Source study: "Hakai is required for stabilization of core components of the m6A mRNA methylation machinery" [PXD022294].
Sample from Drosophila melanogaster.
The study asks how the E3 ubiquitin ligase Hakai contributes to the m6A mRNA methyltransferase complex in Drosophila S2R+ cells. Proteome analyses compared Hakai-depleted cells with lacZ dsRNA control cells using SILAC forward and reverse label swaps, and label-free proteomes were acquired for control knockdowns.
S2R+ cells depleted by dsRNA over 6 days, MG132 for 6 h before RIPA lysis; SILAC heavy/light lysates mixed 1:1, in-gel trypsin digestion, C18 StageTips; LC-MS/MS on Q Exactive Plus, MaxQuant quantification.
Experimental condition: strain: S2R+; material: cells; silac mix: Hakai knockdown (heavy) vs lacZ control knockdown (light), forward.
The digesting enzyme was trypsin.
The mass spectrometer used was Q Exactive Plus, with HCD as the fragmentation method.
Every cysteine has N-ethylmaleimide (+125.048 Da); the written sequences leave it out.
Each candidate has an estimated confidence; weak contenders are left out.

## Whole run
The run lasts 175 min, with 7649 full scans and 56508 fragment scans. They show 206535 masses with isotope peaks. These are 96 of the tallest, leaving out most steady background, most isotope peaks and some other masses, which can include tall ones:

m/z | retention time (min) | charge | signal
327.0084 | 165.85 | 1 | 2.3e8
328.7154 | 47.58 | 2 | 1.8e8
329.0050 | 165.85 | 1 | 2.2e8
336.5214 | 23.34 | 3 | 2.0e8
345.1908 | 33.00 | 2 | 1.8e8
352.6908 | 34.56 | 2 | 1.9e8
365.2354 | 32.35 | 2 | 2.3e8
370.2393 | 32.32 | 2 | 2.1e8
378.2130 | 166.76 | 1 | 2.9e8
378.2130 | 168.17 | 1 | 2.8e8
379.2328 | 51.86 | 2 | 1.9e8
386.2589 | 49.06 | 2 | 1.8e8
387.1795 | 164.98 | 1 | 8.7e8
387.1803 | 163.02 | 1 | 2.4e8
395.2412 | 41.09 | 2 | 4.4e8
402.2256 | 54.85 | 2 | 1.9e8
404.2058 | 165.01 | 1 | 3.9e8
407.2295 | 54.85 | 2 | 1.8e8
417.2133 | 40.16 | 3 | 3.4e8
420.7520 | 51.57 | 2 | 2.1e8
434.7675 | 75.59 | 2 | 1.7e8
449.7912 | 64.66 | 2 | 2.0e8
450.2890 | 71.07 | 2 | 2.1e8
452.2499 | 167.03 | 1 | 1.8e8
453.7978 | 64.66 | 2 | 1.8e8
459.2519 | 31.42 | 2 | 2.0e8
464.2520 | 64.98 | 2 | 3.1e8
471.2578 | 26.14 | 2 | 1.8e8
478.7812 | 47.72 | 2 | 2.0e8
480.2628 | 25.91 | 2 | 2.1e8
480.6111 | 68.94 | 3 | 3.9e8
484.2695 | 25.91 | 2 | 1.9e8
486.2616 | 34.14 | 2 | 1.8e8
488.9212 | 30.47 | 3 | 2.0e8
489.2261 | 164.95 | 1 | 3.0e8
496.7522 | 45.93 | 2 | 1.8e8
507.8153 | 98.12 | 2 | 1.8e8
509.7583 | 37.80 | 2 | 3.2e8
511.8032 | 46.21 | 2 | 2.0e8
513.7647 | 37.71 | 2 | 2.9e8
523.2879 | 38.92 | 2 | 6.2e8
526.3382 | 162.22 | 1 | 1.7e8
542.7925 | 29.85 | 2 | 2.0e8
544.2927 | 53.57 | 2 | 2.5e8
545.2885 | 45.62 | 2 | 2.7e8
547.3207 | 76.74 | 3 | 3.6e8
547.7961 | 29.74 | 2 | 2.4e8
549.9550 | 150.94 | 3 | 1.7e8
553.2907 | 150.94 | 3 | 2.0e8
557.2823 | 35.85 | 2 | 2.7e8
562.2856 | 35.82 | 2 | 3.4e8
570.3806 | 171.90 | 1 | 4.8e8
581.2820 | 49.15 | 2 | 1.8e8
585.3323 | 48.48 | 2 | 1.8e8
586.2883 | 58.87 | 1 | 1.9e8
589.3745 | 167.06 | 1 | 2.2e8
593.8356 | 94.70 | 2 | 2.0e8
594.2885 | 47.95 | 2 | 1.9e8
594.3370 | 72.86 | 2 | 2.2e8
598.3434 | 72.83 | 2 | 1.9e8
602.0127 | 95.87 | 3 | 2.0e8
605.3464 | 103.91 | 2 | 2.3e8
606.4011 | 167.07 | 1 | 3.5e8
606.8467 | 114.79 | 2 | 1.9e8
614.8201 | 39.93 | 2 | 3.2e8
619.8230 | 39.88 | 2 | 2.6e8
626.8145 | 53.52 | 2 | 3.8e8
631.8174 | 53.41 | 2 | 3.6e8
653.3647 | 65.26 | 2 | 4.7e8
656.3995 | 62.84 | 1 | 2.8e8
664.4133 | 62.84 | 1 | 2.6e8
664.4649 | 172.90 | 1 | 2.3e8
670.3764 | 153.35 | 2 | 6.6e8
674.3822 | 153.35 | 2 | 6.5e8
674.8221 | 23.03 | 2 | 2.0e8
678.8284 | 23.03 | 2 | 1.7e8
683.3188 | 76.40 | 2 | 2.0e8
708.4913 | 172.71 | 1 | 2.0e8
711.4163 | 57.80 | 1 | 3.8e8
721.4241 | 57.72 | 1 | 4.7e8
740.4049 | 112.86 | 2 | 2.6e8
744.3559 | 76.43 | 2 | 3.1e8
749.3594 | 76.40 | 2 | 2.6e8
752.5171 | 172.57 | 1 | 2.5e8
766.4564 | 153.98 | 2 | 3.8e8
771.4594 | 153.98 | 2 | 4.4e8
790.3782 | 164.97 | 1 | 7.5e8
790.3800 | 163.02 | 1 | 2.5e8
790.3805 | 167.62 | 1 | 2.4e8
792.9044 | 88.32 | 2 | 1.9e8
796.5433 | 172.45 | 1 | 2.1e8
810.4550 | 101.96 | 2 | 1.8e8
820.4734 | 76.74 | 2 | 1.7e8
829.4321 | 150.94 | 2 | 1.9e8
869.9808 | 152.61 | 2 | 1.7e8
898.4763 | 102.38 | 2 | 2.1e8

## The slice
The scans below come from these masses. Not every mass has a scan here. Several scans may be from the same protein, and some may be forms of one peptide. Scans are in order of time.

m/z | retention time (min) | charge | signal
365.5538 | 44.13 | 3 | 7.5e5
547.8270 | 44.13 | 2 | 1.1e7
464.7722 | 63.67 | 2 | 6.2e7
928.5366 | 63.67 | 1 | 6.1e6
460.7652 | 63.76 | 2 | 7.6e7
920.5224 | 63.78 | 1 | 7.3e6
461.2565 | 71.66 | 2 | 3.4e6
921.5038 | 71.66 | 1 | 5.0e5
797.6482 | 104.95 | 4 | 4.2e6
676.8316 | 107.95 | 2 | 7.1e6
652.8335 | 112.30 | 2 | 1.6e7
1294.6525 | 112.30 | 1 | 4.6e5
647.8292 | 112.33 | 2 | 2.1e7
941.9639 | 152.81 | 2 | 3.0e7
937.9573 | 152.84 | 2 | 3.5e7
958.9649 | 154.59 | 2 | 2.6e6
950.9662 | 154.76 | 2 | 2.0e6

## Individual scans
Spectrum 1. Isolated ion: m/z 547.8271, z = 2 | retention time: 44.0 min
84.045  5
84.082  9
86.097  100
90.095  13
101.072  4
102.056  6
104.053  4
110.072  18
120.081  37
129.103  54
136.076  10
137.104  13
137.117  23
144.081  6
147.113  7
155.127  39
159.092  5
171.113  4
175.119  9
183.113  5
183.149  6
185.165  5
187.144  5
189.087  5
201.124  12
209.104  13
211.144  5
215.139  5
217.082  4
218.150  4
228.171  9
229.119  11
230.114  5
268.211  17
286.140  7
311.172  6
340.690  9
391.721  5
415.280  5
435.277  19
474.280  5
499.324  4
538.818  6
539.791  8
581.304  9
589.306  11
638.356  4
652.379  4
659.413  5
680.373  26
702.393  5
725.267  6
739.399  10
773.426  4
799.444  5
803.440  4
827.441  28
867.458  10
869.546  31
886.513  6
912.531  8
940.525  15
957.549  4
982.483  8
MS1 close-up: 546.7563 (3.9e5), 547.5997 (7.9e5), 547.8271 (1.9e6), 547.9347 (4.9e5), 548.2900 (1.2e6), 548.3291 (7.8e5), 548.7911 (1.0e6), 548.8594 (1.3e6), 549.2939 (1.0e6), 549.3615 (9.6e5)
Peptide: R(+10)SGVGNVFIK(+8), probability 0.99
Protein: Polyadenylate-binding protein (pAbp, P21187)
Labelled peaks:
84.045  5 ?
84.082  9 ?
86.097  100 imm. L/I
90.095  13 ?
101.072  4 ?
102.056  6 ?
104.053  4 ?
110.072  18 ?
120.081  37 imm. F
129.103  54 ?
136.076  10 ?
137.104  13 ?
137.117  23 y1-H2O
144.081  6 ?
147.113  7 ?
155.127  39 y1
159.092  5 ?
171.113  4 ?
175.119  9 ?
183.113  5 ?
183.149  6 ?
185.165  5 ?
187.144  5 ?
189.087  5 ?
201.124  12 ?
209.104  13 ?
211.144  5 ?
215.139  5 ?
217.082  4 ?
218.150  4 ?
228.171  9 ?
229.119  11 ?
230.114  5 ?
268.211  17 y2
286.140  7 ?
311.172  6 b3
340.690  9 b7++
391.721  5 ?
415.280  5 y3
435.277  19 ?
474.280  5 ?
499.324  4 ?
538.818  6 parent-H2O++
539.791  8 ?
581.304  9 b6
589.306  11 ?
638.356  4 ?
652.379  4 a7
659.413  5 ?
680.373  26 b7
702.393  5 ?
725.267  6 ?
739.399  10 ?
773.426  4 ?
799.444  5 a8
803.440  4 ?
827.441  28 b8
867.458  10 ?
869.546  31 ?
886.513  6 ?
912.531  8 a9
940.525  15 b9
957.549  4 ?
982.483  8 ?

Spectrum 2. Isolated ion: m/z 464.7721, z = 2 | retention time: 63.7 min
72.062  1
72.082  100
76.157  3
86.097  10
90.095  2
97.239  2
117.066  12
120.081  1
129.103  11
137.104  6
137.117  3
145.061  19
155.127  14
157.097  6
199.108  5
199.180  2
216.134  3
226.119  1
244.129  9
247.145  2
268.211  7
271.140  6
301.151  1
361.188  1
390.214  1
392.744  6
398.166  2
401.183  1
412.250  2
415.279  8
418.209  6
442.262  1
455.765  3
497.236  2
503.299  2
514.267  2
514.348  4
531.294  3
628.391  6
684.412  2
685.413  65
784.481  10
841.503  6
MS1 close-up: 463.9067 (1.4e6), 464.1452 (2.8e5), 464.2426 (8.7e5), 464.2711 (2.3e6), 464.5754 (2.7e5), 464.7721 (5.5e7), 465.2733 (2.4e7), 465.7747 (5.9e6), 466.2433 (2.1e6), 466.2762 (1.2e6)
Relative to scan 1, the neutral mass is about 166.11 Da lighter. The peaks in common include scan 1's y1, y2 and y3. Shifted by that mass: that scan's b3 to 145.061 (b2 here), b7 to 514.267 (b6 here).
Peptide: SGVGNVFIK(+8), probability 0.99
Protein: Polyadenylate-binding protein (pAbp, P21187)
Labelled peaks:
72.062  1 ?
72.082  100 imm. V
76.157  3 ?
86.097  10 imm. L/I
90.095  2 ?
97.239  2 ?
117.066  12 a2
120.081  1 imm. F
129.103  11 internal GV-CO
137.104  6 ?
137.117  3 y1-H2O
145.061  19 b2
155.127  14 y1
157.097  6 internal GV
199.108  5 ?
199.180  2 ?
216.134  3 a3
226.119  1 b3-H2O
244.129  9 b3
247.145  2 internal VF
268.211  7 y2
271.140  6 internal VGN
301.151  1 b4
361.188  1 internal NVF
390.214  1 ?
392.744  6 y7++
398.166  2 b5-NH3
401.183  1 ?
412.250  2 ?
415.279  8 y3
418.209  6 internal GNVF
442.262  1 ?
455.765  3 parent-H2O++
497.236  2 b6-NH3
503.299  2 ?
514.267  2 b6
514.348  4 y4
531.294  3 ?
628.391  6 y5
684.412  2 ?
685.413  65 y6
784.481  10 y7
841.503  6 y8

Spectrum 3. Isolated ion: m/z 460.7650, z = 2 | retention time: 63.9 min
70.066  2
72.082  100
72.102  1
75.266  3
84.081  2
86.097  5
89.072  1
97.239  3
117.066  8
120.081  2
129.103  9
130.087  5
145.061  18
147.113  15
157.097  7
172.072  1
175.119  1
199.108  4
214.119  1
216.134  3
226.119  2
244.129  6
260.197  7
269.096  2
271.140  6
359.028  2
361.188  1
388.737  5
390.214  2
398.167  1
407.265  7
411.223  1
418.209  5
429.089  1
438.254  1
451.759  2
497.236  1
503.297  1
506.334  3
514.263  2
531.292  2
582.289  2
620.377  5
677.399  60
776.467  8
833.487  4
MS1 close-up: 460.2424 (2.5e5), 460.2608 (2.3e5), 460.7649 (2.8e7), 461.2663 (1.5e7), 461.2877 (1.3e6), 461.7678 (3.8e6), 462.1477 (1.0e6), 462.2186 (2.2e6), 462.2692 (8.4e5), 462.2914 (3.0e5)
Compared with scan 2, the neutral mass is about 8.01 Da lighter. The peaks in common include scan 2's b2, b3 and b6. Moved by the same mass: scan 2's y1 to 147.113, y2 to 260.197, y3 to 407.265, y4 to 506.334, y5 to 620.377.
Peptide: SGVGNVFIK, probability 0.99
Protein: Polyadenylate-binding protein (pAbp, P21187)
Labelled peaks:
70.066  2 ?
72.082  100 imm. V
72.102  1 ?
75.266  3 ?
84.081  2 imm. K-NH3
86.097  5 imm. L/I
89.072  1 ?
97.239  3 ?
117.066  8 a2
120.081  2 imm. F
129.103  9 y1-H2O
130.087  5 y1-NH3
145.061  18 b2
147.113  15 y1
157.097  7 internal GV
172.072  1 internal GN
175.119  1 ?
199.108  4 ?
214.119  1 internal NV
216.134  3 a3
226.119  2 b3-H2O
244.129  6 b3
260.197  7 y2
269.096  2 ?
271.140  6 internal VGN
359.028  2 ?
361.188  1 internal NVF
388.737  5 y7++
390.214  2 ?
398.167  1 b5-NH3
407.265  7 y3
411.223  1 ?
418.209  5 internal GNVF
429.089  1 ?
438.254  1 ?
451.759  2 parent-H2O++
497.236  1 b6-NH3
503.297  1 ?
506.334  3 y4
514.263  2 b6
531.292  2 ?
582.289  2 ?
620.377  5 y5
677.399  60 y6
776.467  8 y7
833.487  4 y8

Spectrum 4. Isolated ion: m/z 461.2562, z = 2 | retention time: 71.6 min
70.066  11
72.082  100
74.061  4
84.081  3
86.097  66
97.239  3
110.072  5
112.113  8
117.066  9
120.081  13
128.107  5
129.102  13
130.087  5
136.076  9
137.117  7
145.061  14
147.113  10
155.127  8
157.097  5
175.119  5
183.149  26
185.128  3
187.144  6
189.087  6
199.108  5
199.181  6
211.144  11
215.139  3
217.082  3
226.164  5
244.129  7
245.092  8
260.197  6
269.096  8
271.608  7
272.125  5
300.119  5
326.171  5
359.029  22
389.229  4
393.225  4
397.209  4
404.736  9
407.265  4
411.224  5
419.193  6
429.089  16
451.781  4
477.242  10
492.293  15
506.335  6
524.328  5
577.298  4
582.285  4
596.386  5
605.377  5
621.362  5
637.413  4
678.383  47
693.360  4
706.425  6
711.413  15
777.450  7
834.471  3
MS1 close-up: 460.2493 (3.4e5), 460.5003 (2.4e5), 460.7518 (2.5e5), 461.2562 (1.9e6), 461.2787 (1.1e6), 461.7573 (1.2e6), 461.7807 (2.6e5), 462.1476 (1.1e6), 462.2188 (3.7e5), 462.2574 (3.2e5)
Relative to scan 3, this peptide measures about 0.98 Da heavier. The peaks in common include that scan's b2, b3, y1, y2, y3 and y4. Moved by the same mass, divided by the ion's charge: that scan's y5 to 621.362, y6 to 678.383, y7 to 777.450, y7++ to 389.229, y8 to 834.471.
Peptide: SGVGN(deam)VFIK, probability 0.99
Protein: Polyadenylate-binding protein (pAbp, P21187)
Labelled peaks:
70.066  11 ?
72.082  100 imm. V
74.061  4 ?
84.081  3 imm. K-NH3
86.097  66 imm. L/I
97.239  3 ?
110.072  5 ?
112.113  8 ?
117.066  9 a2
120.081  13 imm. F
128.107  5 ?
129.102  13 y1-H2O
130.087  5 y1-NH3
136.076  9 ?
137.117  7 ?
145.061  14 b2
147.113  10 y1
155.127  8 ?
157.097  5 internal GV
175.119  5 ?
183.149  26 ?
185.128  3 ?
187.144  6 ?
189.087  6 ?
199.108  5 ?
199.181  6 ?
211.144  11 ?
215.139  3 ?
217.082  3 ?
226.164  5 ?
244.129  7 b3
245.092  8 ?
260.197  6 y2
269.096  8 ?
271.608  7 ?
272.125  5 internal VGN(deam)
300.119  5 ?
326.171  5 ?
359.029  22 ?
389.229  4 y7++
393.225  4 ?
397.209  4 ?
404.736  9 ?
407.265  4 y3
411.224  5 ?
419.193  6 internal GN(deam)VF
429.089  16 ?
451.781  4 ?
477.242  10 ?
492.293  15 ?
506.335  6 y4
524.328  5 ?
577.298  4 ?
582.285  4 ?
596.386  5 ?
605.377  5 ?
621.362  5 y5
637.413  4 ?
678.383  47 y6
693.360  4 ?
706.425  6 ?
711.413  15 ?
777.450  7 y7
834.471  3 y8

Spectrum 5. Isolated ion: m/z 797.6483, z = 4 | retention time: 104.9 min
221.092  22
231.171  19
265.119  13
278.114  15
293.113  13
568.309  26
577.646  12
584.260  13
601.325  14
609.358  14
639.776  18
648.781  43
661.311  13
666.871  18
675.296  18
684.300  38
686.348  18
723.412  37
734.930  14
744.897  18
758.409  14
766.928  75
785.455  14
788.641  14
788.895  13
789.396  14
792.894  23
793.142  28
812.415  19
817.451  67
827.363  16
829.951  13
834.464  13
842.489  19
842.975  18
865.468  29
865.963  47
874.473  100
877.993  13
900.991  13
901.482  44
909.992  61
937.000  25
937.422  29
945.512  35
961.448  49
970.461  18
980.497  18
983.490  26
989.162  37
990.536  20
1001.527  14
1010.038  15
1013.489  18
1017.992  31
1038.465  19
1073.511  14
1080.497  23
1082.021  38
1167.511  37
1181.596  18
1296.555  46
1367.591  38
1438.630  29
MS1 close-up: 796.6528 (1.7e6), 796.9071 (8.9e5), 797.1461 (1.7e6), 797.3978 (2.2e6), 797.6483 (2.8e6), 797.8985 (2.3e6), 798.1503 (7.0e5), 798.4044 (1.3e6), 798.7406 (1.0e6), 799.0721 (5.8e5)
Peptide: GYGFVHFETEEAANTSIDKVNGM(ox)LLNGKK isolated at M+2, probability 0.99
Protein: Polyadenylate-binding protein (pAbp, P21187)
Labelled peaks:
221.092  22 b2
231.171  19 ?
265.119  13 ?
278.114  15 b3
293.113  13 ?
568.309  26 ?
577.646  12 ?
584.260  13 b10++
601.325  14 ?
609.358  14 y11++
639.776  18 b11-H2O++
648.781  43 b11++
661.311  13 b6
666.871  18 y12++
675.296  18 b12-H2O++
684.300  38 b12++
686.348  18 ?
723.412  37 y13++
734.930  14 y14-CH4SO++
744.897  18 ?
758.409  14 y14-NH3++
766.928  75 y14++
785.455  14 y15-CH4SO++
788.641  14 ?
788.895  13 ?
789.396  14 ?
792.894  23 parent-NH3++++
793.142  28 parent-NH3++++ isotope
812.415  19 ?
817.451  67 y15++
827.363  16 b15++
829.951  13 ?
834.464  13 ?
842.489  19 ?
842.975  18 ?
865.468  29 y16-H2O++
865.963  47 y16-NH3++
874.473  100 y16++
877.993  13 y17-CH4SO++
900.991  13 y17-H2O++
901.482  44 y17-NH3++
909.992  61 y17++
937.000  25 y18-NH3++
937.422  29 b8
945.512  35 y18++
961.448  49 ?
970.461  18 ?
980.497  18 ?
983.490  26 ?
989.162  37 y27+++
990.536  20 y9
1001.527  14 y19-NH3++
1010.038  15 y19++
1013.489  18 ?
1017.992  31 ?
1038.465  19 b9
1073.511  14 ?
1080.497  23 ?
1082.021  38 ?
1167.511  37 b10
1181.596  18 ?
1296.555  46 b11
1367.591  38 b12
1438.630  29 b13

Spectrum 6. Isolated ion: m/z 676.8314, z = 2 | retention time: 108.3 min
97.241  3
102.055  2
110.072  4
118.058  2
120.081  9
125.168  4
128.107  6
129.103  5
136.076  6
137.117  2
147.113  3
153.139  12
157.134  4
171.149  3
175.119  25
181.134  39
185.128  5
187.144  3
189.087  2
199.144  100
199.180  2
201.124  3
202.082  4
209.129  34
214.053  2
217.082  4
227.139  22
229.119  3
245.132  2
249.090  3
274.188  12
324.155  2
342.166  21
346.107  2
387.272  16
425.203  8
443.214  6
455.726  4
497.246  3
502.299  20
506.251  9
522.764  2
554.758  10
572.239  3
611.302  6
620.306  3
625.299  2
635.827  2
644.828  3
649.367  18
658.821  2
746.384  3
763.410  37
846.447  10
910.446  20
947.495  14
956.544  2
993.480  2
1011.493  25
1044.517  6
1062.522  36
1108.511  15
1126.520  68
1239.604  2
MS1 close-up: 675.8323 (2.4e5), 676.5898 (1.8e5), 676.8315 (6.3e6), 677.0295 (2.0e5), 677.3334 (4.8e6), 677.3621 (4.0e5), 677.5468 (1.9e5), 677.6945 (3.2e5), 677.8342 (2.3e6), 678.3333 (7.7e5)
Peptide: (ac)-ALDTM(ox)NFDLVR, probability 0.80; anything else, probability 0.20
Protein: Polyadenylate-binding protein (pAbp, P21187), if the peptide is right
Labelled peaks:
97.241  3 ?
102.055  2 ?
110.072  4 ?
118.058  2 ?
120.081  9 imm. F
125.168  4 ?
128.107  6 ?
129.103  5 ?
136.076  6 ?
137.117  2 ?
147.113  3 ?
153.139  12 ?
157.134  4 ?
171.149  3 ?
175.119  25 y1
181.134  39 ?
185.128  5 ?
187.144  3 ?
189.087  2 internal DT-CO
199.144  100 a2
199.180  2 ?
201.124  3 internal LD-CO
202.082  4 ?
209.129  34 b2-H2O
214.053  2 ?
217.082  4 internal DT
227.139  22 b2
229.119  3 internal LD
245.132  2 ?
249.090  3 internal TM(ox)
274.188  12 y2
324.155  2 b3-H2O
342.166  21 b3
346.107  2 ?
387.272  16 y3
425.203  8 b4-H2O
443.214  6 b4
455.726  4 y7++
497.246  3 y8-H2O++
502.299  20 y4
506.251  9 y8++
522.764  2 ?
554.758  10 y9-H2O++
572.239  3 b5-H2O
611.302  6 y10-H2O++
620.306  3 y10++
625.299  2 ?
635.827  2 ?
644.828  3 parent-CH4SO++
649.367  18 y5
658.821  2 ?
746.384  3 y6-NH3
763.410  37 y6
846.447  10 y7-CH4SO
910.446  20 y7
947.495  14 y8-CH4SO
956.544  2 ?
993.480  2 y8-H2O
1011.493  25 y8
1044.517  6 ?
1062.522  36 y9-CH4SO
1108.511  15 y9-H2O
1126.520  68 y9
1239.604  2 y10

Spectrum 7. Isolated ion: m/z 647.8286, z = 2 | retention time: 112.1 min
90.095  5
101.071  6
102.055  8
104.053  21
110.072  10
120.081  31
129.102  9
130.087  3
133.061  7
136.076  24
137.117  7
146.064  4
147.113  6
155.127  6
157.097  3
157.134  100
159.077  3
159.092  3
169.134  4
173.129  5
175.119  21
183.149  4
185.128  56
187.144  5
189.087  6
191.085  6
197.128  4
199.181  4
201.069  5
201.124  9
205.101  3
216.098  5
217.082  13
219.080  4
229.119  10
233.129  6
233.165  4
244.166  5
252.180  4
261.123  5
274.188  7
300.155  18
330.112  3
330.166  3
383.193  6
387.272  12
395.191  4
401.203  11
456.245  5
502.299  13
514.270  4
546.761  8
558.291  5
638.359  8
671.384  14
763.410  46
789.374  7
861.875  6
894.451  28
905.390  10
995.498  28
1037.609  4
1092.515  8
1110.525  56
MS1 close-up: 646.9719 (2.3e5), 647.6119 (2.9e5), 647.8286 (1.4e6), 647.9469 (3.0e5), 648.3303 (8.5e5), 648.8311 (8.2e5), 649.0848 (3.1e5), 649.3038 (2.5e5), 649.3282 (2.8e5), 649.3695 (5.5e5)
Peptide: ALDTMNFDLVR, probability 0.99
Protein: Polyadenylate-binding protein (pAbp, P21187)
Labelled peaks:
90.095  5 ?
101.071  6 ?
102.055  8 ?
104.053  21 imm. M
110.072  10 ?
120.081  31 imm. F
129.102  9 ?
130.087  3 ?
133.061  7 ?
136.076  24 ?
137.117  7 ?
146.064  4 ?
147.113  6 ?
155.127  6 ?
157.097  3 ?
157.134  100 a2
159.077  3 ?
159.092  3 ?
169.134  4 ?
173.129  5 ?
175.119  21 y1
183.149  4 ?
185.128  56 b2
187.144  5 ?
189.087  6 internal DT-CO
191.085  6 ?
197.128  4 ?
199.181  4 ?
201.069  5 ?
201.124  9 internal LD-CO
205.101  3 ?
216.098  5 ?
217.082  13 internal DT
219.080  4 ?
229.119  10 internal LD
233.129  6 ?
233.165  4 ?
244.166  5 ?
252.180  4 ?
261.123  5 ?
274.188  7 y2
300.155  18 b3
330.112  3 ?
330.166  3 internal LDT
383.193  6 b4-H2O
387.272  12 y3
395.191  4 ?
401.203  11 b4
456.245  5 ?
502.299  13 y4
514.270  4 ?
546.761  8 y9-H2O++
558.291  5 ?
638.359  8 ?
671.384  14 ?
763.410  46 y6
789.374  7 ?
861.875  6 ?
894.451  28 y7
905.390  10 ?
995.498  28 y8
1037.609  4 ?
1092.515  8 y9-H2O
1110.525  56 y9

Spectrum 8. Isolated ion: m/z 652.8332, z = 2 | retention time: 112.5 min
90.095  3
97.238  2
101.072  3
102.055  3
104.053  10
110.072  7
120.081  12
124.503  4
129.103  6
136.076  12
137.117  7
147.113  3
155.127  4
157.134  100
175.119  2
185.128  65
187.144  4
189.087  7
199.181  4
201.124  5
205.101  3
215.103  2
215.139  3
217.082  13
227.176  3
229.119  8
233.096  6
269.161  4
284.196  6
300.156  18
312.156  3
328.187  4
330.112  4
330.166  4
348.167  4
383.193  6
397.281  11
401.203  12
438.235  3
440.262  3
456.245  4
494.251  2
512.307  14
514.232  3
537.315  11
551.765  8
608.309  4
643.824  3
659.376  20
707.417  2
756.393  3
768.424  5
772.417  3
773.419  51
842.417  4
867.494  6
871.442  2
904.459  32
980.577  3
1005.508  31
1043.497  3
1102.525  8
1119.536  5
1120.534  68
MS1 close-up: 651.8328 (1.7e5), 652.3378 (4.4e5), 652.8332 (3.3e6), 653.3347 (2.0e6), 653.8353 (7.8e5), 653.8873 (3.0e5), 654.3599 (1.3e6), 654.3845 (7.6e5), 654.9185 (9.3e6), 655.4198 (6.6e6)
Relative to scan 7, the neutral mass is about 10.01 Da heavier. Recurring here: that scan's b2, b3 and b4. Moved by the same mass: that scan's y2 to 284.196, y3 to 397.281, y4 to 512.307, y6 to 773.419, y7 to 904.459.
Peptide: ALDTMNFDLVR(+10), probability 0.99
Protein: Polyadenylate-binding protein (pAbp, P21187)
Labelled peaks:
90.095  3 ?
97.238  2 ?
101.072  3 ?
102.055  3 ?
104.053  10 imm. M
110.072  7 ?
120.081  12 imm. F
124.503  4 ?
129.103  6 ?
136.076  12 ?
137.117  7 ?
147.113  3 ?
155.127  4 ?
157.134  100 a2
175.119  2 ?
185.128  65 b2
187.144  4 ?
189.087  7 internal DT-CO
199.181  4 ?
201.124  5 internal LD-CO
205.101  3 internal TM-CO
215.103  2 ?
215.139  3 ?
217.082  13 internal DT
227.176  3 ?
229.119  8 internal LD
233.096  6 internal TM
269.161  4 ?
284.196  6 y2
300.156  18 b3
312.156  3 internal LDT-H2O
328.187  4 internal DLV
330.112  4 ?
330.166  4 internal LDT
348.167  4 ?
383.193  6 b4-H2O
397.281  11 y3
401.203  12 b4
438.235  3 ?
440.262  3 ?
456.245  4 ?
494.251  2 y8-H2O++
512.307  14 y4
514.232  3 b5-H2O
537.315  11 ?
551.765  8 y9-H2O++
608.309  4 y10-H2O++
643.824  3 parent-H2O++
659.376  20 y5
707.417  2 ?
756.393  3 y6-NH3
768.424  5 ?
772.417  3 ?
773.419  51 y6
842.417  4 ?
867.494  6 ?
871.442  2 ?
904.459  32 y7
980.577  3 ?
1005.508  31 y8
1043.497  3 ?
1102.525  8 b10-H2O
1119.536  5 ?
1120.534  68 b10

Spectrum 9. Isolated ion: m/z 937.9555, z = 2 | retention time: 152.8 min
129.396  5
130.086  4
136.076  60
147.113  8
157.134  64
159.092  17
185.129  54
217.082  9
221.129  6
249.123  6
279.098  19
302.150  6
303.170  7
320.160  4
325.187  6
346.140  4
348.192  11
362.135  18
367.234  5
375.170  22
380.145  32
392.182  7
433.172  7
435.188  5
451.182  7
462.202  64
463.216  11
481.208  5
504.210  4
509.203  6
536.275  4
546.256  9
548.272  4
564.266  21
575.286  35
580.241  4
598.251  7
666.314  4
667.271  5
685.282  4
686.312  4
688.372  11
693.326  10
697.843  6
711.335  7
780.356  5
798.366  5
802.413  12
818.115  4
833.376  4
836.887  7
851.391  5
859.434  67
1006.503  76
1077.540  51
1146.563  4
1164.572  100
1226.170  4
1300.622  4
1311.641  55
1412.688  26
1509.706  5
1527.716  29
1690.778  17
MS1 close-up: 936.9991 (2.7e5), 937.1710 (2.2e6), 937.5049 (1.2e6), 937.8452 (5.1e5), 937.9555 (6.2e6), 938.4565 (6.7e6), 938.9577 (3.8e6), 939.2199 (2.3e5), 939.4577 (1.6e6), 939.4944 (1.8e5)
Peptide: AIYDTFSAFGNILSCK, probability 0.99
Protein: Polyadenylate-binding protein (pAbp, P21187)
Labelled peaks:
129.396  5 ?
130.086  4 y1-NH3
136.076  60 imm. Y
147.113  8 y1
157.134  64 a2
159.092  17 ?
185.129  54 b2
217.082  9 internal DT
221.129  6 internal TF-CO
249.123  6 internal TF
279.098  19 internal YD
302.150  6 ?
303.170  7 ?
320.160  4 ?
325.187  6 ?
346.140  4 ?
348.192  11 b3
362.135  18 internal YDT-H2O
367.234  5 ?
375.170  22 y2
380.145  32 internal YDT
392.182  7 internal IYD
433.172  7 ?
435.188  5 ?
451.182  7 internal DTFS
462.202  64 y3
463.216  11 b4
481.208  5 ?
504.210  4 ?
509.203  6 ?
536.275  4 a5
546.256  9 b5-H2O
548.272  4 ?
564.266  21 b5
575.286  35 y4
580.241  4 ?
598.251  7 ?
666.314  4 ?
667.271  5 ?
685.282  4 ?
686.312  4 ?
688.372  11 y5
693.326  10 b6-H2O
697.843  6 y12-H2O++
711.335  7 b6
780.356  5 b7-H2O
798.366  5 b7
802.413  12 y6
818.115  4 ?
833.376  4 ?
836.887  7 y14-H2O++
851.391  5 b8-H2O
859.434  67 y7
1006.503  76 y8
1077.540  51 y9
1146.563  4 y10-H2O
1164.572  100 y10
1226.170  4 ?
1300.622  4 b12
1311.641  55 y11
1412.688  26 y12
1509.706  5 y13-H2O
1527.716  29 y13
1690.778  17 y14

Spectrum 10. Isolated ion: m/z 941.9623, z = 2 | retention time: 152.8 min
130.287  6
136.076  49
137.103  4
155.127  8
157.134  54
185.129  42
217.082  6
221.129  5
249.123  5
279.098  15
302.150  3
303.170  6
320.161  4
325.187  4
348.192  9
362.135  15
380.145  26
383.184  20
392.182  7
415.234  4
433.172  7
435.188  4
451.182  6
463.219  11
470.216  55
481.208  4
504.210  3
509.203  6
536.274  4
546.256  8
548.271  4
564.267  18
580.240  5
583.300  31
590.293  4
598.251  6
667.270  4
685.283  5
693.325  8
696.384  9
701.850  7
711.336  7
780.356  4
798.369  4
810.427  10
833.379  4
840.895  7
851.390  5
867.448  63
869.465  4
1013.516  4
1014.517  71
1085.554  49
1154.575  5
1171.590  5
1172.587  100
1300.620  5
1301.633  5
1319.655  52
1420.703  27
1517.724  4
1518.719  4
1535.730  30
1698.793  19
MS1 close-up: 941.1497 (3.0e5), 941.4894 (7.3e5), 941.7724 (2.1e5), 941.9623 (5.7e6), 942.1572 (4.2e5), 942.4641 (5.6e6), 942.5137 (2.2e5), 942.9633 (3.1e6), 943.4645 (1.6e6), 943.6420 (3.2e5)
Against scan 9, this peptide measures about 8.01 Da heavier. Recurring here: scan 9's b2, b3, b4, b5, b6, b7 and b12. Shifted by that mass: scan 9's y1 to 155.127, y2 to 383.184, y3 to 470.216, y4 to 583.300, y5 to 696.384.
Peptide: AIYDTFSAFGNILSCK(+8), probability 0.99
Protein: Polyadenylate-binding protein (pAbp, P21187)
Labelled peaks:
130.287  6 ?
136.076  49 imm. Y
137.103  4 ?
155.127  8 y1
157.134  54 a2
185.129  42 b2
217.082  6 internal DT
221.129  5 internal TF-CO
249.123  5 internal TF
279.098  15 internal YD
302.150  3 ?
303.170  6 ?
320.161  4 ?
325.187  4 ?
348.192  9 b3
362.135  15 internal YDT-H2O
380.145  26 internal YDT
383.184  20 y2
392.182  7 internal IYD
415.234  4 ?
433.172  7 ?
435.188  4 ?
451.182  6 internal DTFS
463.219  11 b4
470.216  55 y3
481.208  4 ?
504.210  3 ?
509.203  6 ?
536.274  4 a5
546.256  8 b5-H2O
548.271  4 ?
564.267  18 b5
580.240  5 ?
583.300  31 y4
590.293  4 ?
598.251  6 ?
667.270  4 ?
685.283  5 ?
693.325  8 b6-H2O
696.384  9 y5
701.850  7 y12-H2O++
711.336  7 b6
780.356  4 b7-H2O
798.369  4 b7
810.427  10 y6
833.379  4 ?
840.895  7 y14-H2O++
851.390  5 b8-H2O
867.448  63 y7
869.465  4 ?
1013.516  4 ?
1014.517  71 y8
1085.554  49 y9
1154.575  5 y10-H2O
1171.590  5 ?
1172.587  100 y10
1300.620  5 b12
1301.633  5 y11-H2O
1319.655  52 y11
1420.703  27 y12
1517.724  4 y13-H2O
1518.719  4 y13-H2O isotope
1535.730  30 y13
1698.793  19 y14

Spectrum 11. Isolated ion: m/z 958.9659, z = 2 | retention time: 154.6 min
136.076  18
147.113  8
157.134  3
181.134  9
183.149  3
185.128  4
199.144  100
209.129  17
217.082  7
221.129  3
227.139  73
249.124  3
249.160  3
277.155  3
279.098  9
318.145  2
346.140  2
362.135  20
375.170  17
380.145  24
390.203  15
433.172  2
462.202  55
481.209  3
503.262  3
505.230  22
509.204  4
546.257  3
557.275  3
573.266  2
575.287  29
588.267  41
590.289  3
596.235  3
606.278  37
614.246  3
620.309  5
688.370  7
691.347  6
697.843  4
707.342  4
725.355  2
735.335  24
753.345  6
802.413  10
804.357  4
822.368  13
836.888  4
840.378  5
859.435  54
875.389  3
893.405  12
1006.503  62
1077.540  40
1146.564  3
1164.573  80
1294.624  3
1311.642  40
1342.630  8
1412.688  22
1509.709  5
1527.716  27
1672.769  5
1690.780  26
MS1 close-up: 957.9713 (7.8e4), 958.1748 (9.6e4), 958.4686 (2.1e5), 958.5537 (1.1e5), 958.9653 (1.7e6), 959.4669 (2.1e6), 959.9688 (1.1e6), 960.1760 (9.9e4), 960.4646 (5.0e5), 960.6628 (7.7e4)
Compared with scan 9, the neutral mass is about 42.02 Da heavier. Shared peaks include scan 9's y7, y8, y9, y10, y11, y12, y13 and y14. Shifted by that mass: scan 9's b3 to 390.203, b4 to 505.230, b5 to 606.278, b6 to 753.345, b7 to 840.378.
Peptide: (ac)-AIYDTFSAFGNILSCK, probability 0.90
Protein: Polyadenylate-binding protein (pAbp, P21187)
Labelled peaks:
136.076  18 imm. Y
147.113  8 y1
157.134  3 ?
181.134  9 ?
183.149  3 ?
185.128  4 ?
199.144  100 a2
209.129  17 b2-H2O
217.082  7 internal DT
221.129  3 internal TF-CO
227.139  73 b2
249.124  3 internal TF
249.160  3 internal IY-CO
277.155  3 internal IY
279.098  9 internal YD
318.145  2 ?
346.140  2 ?
362.135  20 internal YDT-H2O
375.170  17 y2
380.145  24 internal YDT
390.203  15 b3
433.172  2 ?
462.202  55 y3
481.209  3 ?
503.262  3 ?
505.230  22 b4
509.204  4 ?
546.257  3 ?
557.275  3 y4-H2O
573.266  2 ?
575.287  29 y4
588.267  41 b5-H2O
590.289  3 ?
596.235  3 ?
606.278  37 b5
614.246  3 ?
620.309  5 ?
688.370  7 y5
691.347  6 ?
697.843  4 y12-H2O++
707.342  4 ?
725.355  2 a6
735.335  24 b6-H2O
753.345  6 b6
802.413  10 y6
804.357  4 ?
822.368  13 b7-H2O
836.888  4 y14-H2O++
840.378  5 b7
859.435  54 y7
875.389  3 ?
893.405  12 b8-H2O
1006.503  62 y8
1077.540  40 y9
1146.564  3 y10-H2O
1164.573  80 y10
1294.624  3 y11-NH3
1311.642  40 y11
1342.630  8 b12
1412.688  22 y12
1509.709  5 y13-H2O
1527.716  27 y13
1672.769  5 y14-H2O
1690.780  26 y14

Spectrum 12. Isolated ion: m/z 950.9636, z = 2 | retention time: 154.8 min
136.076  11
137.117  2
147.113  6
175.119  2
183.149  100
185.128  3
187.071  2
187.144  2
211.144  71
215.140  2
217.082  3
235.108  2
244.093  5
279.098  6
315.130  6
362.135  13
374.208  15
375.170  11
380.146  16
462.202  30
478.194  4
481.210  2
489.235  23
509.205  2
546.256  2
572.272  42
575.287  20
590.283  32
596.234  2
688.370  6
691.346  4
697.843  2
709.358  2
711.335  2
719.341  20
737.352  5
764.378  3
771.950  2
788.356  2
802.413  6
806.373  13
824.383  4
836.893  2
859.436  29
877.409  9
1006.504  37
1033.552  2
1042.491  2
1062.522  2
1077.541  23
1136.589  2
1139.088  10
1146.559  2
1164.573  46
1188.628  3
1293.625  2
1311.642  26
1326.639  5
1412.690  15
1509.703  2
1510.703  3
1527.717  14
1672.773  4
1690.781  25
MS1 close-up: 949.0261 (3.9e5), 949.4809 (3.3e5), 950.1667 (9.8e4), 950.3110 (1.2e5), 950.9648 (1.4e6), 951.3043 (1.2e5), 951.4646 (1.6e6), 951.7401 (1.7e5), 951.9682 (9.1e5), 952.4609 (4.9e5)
Against scan 9, this peptide measures about 26.02 Da heavier. Recurring here: that scan's y7, y8, y9, y10, y11, y12, y13 and y14. Moved by the same mass: scan 9's b2 to 211.144, b3 to 374.208, b4 to 489.235, b5 to 590.283, b6 to 737.352.
Peptide: (+26)-AIYDTFSAFGNILSCK, probability 0.85; anything else, probability 0.15
Protein: Polyadenylate-binding protein (pAbp, P21187)
Labelled peaks:
136.076  11 imm. Y
137.117  2 ?
147.113  6 y1
175.119  2 ?
183.149  100 a2
185.128  3 ?
187.071  2 ?
187.144  2 ?
211.144  71 b2
215.140  2 ?
217.082  3 internal DT
235.108  2 internal FS
244.093  5 ?
279.098  6 internal YD
315.130  6 ?
362.135  13 internal YDT-H2O
374.208  15 b3
375.170  11 y2
380.146  16 internal YDT
462.202  30 y3
478.194  4 ?
481.210  2 ?
489.235  23 b4
509.205  2 ?
546.256  2 ?
572.272  42 b5-H2O
575.287  20 y4
590.283  32 b5
596.234  2 ?
688.370  6 y5
691.346  4 ?
697.843  2 y12-H2O++
709.358  2 a6
711.335  2 ?
719.341  20 b6-H2O
737.352  5 b6
764.378  3 ?
771.950  2 ?
788.356  2 ?
802.413  6 y6
806.373  13 b7-H2O
824.383  4 b7
836.893  2 y14-H2O++
859.436  29 y7
877.409  9 b8-H2O
1006.504  37 y8
1033.552  2 ?
1042.491  2 b9
1062.522  2 ?
1077.541  23 y9
1136.589  2 ?
1139.088  10 ?
1146.559  2 y10-H2O
1164.573  46 y10
1188.628  3 ?
1293.625  2 y11-H2O
1311.642  26 y11
1326.639  5 b12
1412.690  15 y12
1509.703  2 ?
1510.703  3 y13-NH3
1527.717  14 y13
1672.773  4 y14-H2O
1690.781  25 y14

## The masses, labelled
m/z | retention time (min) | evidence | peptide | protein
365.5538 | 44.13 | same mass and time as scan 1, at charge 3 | R(+10)SGVGNVFIK(+8) | pAbp
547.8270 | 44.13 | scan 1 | R(+10)SGVGNVFIK(+8) | pAbp
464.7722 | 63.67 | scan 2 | SGVGNVFIK(+8) | pAbp
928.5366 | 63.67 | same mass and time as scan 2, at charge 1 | SGVGNVFIK(+8) | pAbp
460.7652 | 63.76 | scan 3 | SGVGNVFIK | pAbp
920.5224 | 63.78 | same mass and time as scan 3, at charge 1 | SGVGNVFIK | pAbp
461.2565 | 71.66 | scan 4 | SGVGN(deam)VFIK | pAbp
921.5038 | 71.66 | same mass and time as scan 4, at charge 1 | SGVGN(deam)VFIK | pAbp
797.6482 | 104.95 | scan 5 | GYGFVHFETEEAANTSIDKVNGM(ox)LLNGKK isolated at M+2 | pAbp
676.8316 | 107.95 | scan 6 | (ac)-ALDTM(ox)NFDLVR (uncertain) | pAbp, if the peptide is right
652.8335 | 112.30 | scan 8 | ALDTMNFDLVR(+10) | pAbp
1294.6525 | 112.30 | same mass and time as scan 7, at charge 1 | ALDTMNFDLVR | pAbp
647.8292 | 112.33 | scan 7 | ALDTMNFDLVR | pAbp
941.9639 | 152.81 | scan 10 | AIYDTFSAFGNILSCK(+8) | pAbp
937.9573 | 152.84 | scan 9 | AIYDTFSAFGNILSCK | pAbp
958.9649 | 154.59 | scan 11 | (ac)-AIYDTFSAFGNILSCK | pAbp
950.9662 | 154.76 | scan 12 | (+26)-AIYDTFSAFGNILSCK | pAbp

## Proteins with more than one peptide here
- Scans 1, 2, 3, 4, 5, 7, 8, 9, 10, 11 and 12: 5 peptides of Polyadenylate-binding protein (pAbp, P21187). These scans cover residues 59-69, 86-95, 105-120 and 131-159 of its 634 residues. Scan 6 may belong here too.